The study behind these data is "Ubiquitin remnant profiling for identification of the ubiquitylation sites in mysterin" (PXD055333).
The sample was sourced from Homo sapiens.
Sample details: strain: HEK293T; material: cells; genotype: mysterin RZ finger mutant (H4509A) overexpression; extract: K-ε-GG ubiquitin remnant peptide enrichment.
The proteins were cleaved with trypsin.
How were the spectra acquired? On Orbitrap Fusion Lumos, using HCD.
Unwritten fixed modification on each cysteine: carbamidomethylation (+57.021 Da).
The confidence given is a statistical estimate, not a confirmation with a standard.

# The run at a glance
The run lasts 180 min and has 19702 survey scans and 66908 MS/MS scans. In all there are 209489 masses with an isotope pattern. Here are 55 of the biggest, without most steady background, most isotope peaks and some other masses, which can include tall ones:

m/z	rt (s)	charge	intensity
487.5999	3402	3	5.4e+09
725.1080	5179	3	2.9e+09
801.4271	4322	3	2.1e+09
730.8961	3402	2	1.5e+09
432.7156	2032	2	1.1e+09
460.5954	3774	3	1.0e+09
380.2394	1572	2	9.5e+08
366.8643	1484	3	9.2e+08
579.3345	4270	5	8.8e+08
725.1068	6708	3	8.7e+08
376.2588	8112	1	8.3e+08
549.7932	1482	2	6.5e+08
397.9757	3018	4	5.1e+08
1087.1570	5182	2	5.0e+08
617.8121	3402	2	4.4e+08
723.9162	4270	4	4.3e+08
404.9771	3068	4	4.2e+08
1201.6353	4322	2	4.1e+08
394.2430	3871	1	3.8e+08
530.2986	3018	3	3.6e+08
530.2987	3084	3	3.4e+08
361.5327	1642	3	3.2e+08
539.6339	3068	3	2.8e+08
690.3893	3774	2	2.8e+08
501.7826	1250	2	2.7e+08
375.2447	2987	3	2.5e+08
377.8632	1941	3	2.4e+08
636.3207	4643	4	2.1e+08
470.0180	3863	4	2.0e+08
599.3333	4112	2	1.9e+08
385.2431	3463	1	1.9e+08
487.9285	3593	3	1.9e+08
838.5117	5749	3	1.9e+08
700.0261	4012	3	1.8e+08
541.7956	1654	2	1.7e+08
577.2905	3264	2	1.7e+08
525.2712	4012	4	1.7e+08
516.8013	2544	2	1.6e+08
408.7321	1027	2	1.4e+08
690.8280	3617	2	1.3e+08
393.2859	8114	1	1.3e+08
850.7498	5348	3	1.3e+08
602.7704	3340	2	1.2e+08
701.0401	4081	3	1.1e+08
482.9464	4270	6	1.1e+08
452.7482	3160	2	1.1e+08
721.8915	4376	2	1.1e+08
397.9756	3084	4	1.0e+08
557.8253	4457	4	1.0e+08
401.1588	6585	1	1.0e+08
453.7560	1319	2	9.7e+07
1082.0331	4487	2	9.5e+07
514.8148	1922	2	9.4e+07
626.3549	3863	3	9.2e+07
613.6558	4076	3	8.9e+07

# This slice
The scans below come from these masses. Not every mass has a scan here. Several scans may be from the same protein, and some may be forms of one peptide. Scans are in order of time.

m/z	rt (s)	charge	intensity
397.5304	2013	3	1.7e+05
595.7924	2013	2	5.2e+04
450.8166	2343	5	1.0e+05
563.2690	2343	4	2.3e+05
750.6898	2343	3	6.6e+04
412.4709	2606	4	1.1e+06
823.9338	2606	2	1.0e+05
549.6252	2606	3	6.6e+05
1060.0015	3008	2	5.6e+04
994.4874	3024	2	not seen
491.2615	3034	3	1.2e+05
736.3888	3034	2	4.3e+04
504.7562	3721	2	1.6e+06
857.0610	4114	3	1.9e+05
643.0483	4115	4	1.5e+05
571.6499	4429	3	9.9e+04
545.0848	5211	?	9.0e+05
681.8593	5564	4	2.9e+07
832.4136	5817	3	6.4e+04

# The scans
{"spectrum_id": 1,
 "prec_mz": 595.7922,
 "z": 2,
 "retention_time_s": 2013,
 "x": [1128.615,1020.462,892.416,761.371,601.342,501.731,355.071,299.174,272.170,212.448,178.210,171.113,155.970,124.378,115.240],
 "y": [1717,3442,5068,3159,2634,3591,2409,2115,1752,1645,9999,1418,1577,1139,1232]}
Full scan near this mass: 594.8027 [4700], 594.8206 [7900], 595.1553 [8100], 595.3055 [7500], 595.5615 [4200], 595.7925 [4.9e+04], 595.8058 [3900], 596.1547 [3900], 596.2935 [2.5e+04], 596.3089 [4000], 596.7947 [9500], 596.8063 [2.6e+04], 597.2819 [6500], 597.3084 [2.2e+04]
Peak labels:
272.170 → y2 +PR
601.342 → y4 +SK[+114.0429]
761.371 → y5 +C
892.416 → y6 +M
1020.462 → y7 +Q
171.113 → b2 +AV
299.174 → b3 +Q
501.731 → y7-18(2+)
Hits:
1. AVQMCSK[+114.0429]PR: confident
From: Nucleosome-remodeling factor subunit BPTF (BPTF, Q12830)

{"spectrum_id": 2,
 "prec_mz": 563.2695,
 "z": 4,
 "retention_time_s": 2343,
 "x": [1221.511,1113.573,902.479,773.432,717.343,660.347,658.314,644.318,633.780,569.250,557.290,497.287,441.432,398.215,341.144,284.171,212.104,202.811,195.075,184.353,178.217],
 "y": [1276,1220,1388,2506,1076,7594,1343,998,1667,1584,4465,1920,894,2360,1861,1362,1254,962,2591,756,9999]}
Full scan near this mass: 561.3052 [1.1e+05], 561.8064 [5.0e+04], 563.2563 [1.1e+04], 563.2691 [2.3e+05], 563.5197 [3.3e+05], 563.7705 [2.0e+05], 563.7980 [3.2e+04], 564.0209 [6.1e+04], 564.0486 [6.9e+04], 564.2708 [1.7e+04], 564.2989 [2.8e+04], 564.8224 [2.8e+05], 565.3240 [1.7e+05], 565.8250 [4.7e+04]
Peak labels:
284.171 → y2 +HK
398.215 → y3 +N
497.287 → y4 +V
660.347 → y5 +Y
773.432 → y6 +L
902.479 → y7 +E
1113.573 → y9 +PN
557.290 → y9(2+)
658.314 → y11(2+) +SD
212.104 → b2 +NP
569.250 → b10(2+)
195.075 → b2-17
341.144 → int. PNE
Hits:
1. NPHAAK[+114.0429]DSSDPNELYVNHK: confident
From: DNA-directed RNA polymerases I and III subunit RPAC1 (POLR1C, O15160)

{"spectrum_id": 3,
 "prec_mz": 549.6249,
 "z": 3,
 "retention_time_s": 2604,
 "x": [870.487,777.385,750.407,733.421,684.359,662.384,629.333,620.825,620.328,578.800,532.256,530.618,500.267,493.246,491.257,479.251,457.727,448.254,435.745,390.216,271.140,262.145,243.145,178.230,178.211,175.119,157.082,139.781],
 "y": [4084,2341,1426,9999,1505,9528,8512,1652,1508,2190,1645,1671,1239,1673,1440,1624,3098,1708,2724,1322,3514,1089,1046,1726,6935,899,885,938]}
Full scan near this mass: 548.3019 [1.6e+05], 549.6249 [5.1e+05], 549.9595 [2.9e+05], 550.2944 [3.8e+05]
Peak labels:
175.119 → y1 +R
448.254 → y4 +SVS
662.384 → y6 +LT
733.421 → y7 +A
870.487 → y8 +H
435.745 → y8(2+)
578.800 → y11(2+) +SAQ
629.333 → y12(2+) +T
750.407 → y13(2+) +K[+114.0429]
390.216 → b2 +FK[+114.0429]
491.257 → b3 +T
777.385 → b6 +SAQ
457.727 → b7(2+) +H
493.246 → b8(2+) +A
620.328 → y12-18(2+)
620.825 → y12-17(2+)
684.359 → b12-18(2+)
Hits:
1. FK[+114.0429]TSAQHALTSVSR: confident
From: C-X-C chemokine receptor type 4 (CXCR4, P61073)

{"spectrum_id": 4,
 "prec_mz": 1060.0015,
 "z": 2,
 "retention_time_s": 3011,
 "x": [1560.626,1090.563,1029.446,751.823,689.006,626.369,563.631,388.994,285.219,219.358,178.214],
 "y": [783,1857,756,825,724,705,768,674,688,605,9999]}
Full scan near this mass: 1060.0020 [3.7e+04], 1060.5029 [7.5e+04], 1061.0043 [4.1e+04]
Peak labels:
1090.563 → y9
1029.446 → b9
Hits:
1. EFHLNESGDPSSK[+114.0429]STEIK: tentative
2. EFHLNESGDPSSKSTEIK[+114.0429]: doubtful
The doubt is over which residue is modified.
From: Protein SET (SET, Q01105), if the peptide is right

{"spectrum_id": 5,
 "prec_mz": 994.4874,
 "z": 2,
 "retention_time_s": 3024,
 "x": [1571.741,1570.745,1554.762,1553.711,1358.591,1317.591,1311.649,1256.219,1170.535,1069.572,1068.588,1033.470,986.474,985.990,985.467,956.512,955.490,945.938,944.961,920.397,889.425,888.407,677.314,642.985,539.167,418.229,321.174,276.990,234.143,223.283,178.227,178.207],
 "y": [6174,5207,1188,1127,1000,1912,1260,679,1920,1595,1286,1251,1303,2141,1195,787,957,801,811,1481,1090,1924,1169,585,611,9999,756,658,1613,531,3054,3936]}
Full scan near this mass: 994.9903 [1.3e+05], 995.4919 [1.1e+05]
Peak labels:
234.143 → y2 +SK
321.174 → y3 +S
418.229 → y4 +P
677.314 → y7 +SGD
920.397 → y9 +NE
1033.470 → y10 +L
1170.535 → y11 +H
1317.591 → y12 +F
888.407 → y15(2+) +SK[+114.0429]E
944.961 → y16(2+) +L
955.490 → b7
1068.588 → b8 +L
1311.649 → b10 +NE
1570.745 → b13 +SGD
1553.711 → b13-17
985.467 → prec-18(2+)
985.990 → prec-17(2+)
1571.741 → b13 iso1
Hits:
1. VLSK[+114.0429]EFHLNESGDPSSK: confident
From: Protein SET (SET, Q01105)

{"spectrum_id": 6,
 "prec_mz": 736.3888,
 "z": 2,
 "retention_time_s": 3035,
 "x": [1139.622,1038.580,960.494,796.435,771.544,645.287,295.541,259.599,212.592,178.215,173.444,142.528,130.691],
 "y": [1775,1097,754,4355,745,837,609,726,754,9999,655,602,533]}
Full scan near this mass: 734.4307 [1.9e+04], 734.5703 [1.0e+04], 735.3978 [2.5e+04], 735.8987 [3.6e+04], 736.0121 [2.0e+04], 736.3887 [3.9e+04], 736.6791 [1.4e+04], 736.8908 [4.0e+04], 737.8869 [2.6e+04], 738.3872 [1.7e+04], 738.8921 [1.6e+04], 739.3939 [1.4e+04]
Peak labels:
796.435 → y6
1038.580 → y7 +K[+114.0429]
1139.622 → y8 +T
Hits:
1. FGQTK[+114.0429]PVYVYR: fairly confident
From: Transcriptional regulator ATRX (ATRX, P46100)

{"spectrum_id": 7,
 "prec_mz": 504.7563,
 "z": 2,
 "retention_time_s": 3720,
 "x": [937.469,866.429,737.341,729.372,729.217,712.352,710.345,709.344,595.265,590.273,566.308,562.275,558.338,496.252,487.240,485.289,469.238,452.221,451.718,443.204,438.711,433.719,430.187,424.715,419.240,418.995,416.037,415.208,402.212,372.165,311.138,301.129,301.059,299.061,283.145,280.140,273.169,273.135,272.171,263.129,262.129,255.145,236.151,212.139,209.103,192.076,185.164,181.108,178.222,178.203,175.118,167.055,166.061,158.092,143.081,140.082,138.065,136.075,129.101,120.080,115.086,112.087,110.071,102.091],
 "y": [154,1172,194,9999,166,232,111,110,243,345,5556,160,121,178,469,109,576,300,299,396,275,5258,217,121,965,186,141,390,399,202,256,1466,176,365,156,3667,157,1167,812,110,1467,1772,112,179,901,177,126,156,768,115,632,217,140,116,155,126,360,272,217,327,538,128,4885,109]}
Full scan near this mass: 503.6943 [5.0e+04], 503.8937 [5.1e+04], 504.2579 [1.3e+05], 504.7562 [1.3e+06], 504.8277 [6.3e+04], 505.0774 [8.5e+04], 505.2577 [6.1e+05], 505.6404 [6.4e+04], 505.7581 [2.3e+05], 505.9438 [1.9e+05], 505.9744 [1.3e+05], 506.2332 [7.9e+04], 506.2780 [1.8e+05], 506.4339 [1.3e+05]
Peak labels:
175.118 → y1 +R
272.171 → y2 +P
419.240 → y3 +F
566.308 → y4 +F
729.372 → y5 +Y
866.429 → y6 +H
433.719 → y6(2+)
937.469 → y7 +A
469.238 → y7(2+)
143.081 → b2 +AA
280.140 → b3 +H
443.204 → b4 +Y
590.273 → b5 +F
737.341 → b6 +F
158.092 → y1-17
255.145 → y2-17
402.212 → y3-17
712.352 → y5-17
262.129 → b3-18
115.086 → a2
415.208 → a4
562.275 → a5
709.344 → a6
181.108 → int. AH-28
209.103 → int. AH
273.135 → int. HY-28
283.145 → int. YF-28
301.129 → int. HY
311.138 → int. YF
372.165 → int. AHY
595.265 → int. HYFF
110.071 → imm. H
112.087 → imm. R-17
120.080 → imm. F
136.075 → imm. Y
Hits:
1. AAHYFFPR: confident
From: AP-3 complex subunit beta-1 (AP3B1, O00203)

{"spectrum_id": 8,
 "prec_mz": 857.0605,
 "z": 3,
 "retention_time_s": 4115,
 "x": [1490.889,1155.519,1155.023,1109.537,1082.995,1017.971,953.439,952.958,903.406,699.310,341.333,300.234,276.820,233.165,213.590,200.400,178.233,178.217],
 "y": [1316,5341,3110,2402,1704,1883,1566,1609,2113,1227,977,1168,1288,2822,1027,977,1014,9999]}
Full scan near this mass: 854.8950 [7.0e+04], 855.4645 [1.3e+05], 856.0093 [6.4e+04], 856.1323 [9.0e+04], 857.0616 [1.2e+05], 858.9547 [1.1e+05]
Peak labels:
699.310 → y5
1109.537 → y9
903.406 → y14(2+)
952.958 → y15(2+) +V
1082.995 → y17(2+) +ME
1155.023 → y19(2+) +GS
233.165 → a2
1155.519 → y19(2+) iso1
Hits:
1. FLGSMEVK[+114.0429]SDDHPDVVYETMR: fairly confident
From: DCC-interacting protein 13-alpha (APPL1, Q9UKG1)

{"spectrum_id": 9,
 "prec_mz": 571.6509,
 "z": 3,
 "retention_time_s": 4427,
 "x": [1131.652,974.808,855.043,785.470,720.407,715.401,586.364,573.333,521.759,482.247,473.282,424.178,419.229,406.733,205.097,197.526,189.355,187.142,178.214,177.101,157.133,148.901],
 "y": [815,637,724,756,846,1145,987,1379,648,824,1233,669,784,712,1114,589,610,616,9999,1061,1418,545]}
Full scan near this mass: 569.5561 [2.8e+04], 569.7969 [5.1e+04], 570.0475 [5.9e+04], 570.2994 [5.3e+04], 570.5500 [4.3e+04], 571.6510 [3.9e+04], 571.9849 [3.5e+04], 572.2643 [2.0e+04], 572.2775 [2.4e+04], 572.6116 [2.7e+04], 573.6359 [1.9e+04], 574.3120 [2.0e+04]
Peak labels:
573.333 → y4
720.407 → y5 +F
1131.652 → y9
419.229 → b4
157.133 → a2
Hits:
1. AIYAYALQVFPSK[+114.0429]K: leaning
2. AIYAYALQVFPSKK[+114.0429]: doubtful
The doubt is over which residue is modified.
From: Pre-mRNA-processing factor 6 (PRPF6, O94906)

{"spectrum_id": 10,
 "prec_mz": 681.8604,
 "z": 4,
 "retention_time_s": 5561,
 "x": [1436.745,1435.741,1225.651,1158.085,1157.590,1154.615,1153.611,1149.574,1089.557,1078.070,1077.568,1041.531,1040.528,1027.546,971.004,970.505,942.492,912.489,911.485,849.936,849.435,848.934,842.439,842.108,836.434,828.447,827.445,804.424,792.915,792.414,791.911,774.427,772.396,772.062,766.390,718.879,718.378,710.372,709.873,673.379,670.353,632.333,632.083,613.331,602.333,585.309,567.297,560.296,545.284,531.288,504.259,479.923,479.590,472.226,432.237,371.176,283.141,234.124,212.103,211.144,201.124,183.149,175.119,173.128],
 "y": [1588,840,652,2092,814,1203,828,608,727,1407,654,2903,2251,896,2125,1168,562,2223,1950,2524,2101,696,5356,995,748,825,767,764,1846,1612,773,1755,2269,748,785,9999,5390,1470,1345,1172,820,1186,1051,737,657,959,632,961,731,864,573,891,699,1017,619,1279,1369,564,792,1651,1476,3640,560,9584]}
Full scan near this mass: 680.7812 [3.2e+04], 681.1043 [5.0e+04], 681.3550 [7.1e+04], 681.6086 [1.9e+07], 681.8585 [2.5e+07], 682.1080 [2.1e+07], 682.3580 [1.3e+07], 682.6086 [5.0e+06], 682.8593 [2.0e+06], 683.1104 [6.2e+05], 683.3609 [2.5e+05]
Peak labels: none made
Hits: no confident match

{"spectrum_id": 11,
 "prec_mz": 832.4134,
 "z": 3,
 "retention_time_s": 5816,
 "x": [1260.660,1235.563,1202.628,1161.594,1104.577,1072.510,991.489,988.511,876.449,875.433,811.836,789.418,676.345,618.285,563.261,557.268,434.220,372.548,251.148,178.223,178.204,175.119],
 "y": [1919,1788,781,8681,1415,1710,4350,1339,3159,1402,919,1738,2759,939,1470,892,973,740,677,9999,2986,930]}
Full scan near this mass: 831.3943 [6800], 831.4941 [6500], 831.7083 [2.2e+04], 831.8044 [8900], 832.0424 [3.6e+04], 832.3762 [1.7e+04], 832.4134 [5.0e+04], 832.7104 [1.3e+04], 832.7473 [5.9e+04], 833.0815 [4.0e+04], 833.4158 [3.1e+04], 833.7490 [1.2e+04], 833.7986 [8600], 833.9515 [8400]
Peak labels:
175.119 → y1 +R
434.220 → y3 +QM
563.261 → y4 +E
676.345 → y5 +L
789.418 → y6 +I
876.449 → y7 +S
991.489 → y8 +D
1104.577 → y9 +I
1161.594 → y10 +G
1260.660 → y11 +V
557.268 → b4
1072.510 → b9
1235.563 → b10 +Y
618.285 → b10(2+)
Hits:
1. NEK[+114.0429]APVDFGYVGIDSILEQMR: confident
From: Septin-9 (SEPTIN9, Q9UHD8)

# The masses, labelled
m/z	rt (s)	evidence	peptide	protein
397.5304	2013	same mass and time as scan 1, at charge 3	AVQMCSK[+114.0429]PR	BPTF
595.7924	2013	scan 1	AVQMCSK[+114.0429]PR	BPTF
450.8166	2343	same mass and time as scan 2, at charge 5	NPHAAK[+114.0429]DSSDPNELYVNHK	POLR1C
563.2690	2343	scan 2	NPHAAK[+114.0429]DSSDPNELYVNHK	POLR1C
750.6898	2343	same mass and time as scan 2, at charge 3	NPHAAK[+114.0429]DSSDPNELYVNHK	POLR1C
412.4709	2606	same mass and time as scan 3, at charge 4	FK[+114.0429]TSAQHALTSVSR	CXCR4
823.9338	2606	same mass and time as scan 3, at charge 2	FK[+114.0429]TSAQHALTSVSR	CXCR4
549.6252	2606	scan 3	FK[+114.0429]TSAQHALTSVSR	CXCR4
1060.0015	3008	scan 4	EFHLNESGDPSSK[+114.0429]STEIK (only a guess)	SET, if the peptide is right
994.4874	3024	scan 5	VLSK[+114.0429]EFHLNESGDPSSK	SET
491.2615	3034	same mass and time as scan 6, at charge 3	FGQTK[+114.0429]PVYVYR	ATRX
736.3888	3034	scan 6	FGQTK[+114.0429]PVYVYR	ATRX
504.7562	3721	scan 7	AAHYFFPR	AP3B1
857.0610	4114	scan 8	FLGSMEVK[+114.0429]SDDHPDVVYETMR	APPL1
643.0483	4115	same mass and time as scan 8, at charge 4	FLGSMEVK[+114.0429]SDDHPDVVYETMR	APPL1
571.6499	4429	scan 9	AIYAYALQVFPSK[+114.0429]K (site uncertain)	PRPF6
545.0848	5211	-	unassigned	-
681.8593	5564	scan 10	unassigned	-
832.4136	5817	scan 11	NEK[+114.0429]APVDFGYVGIDSILEQMR	SEPTIN9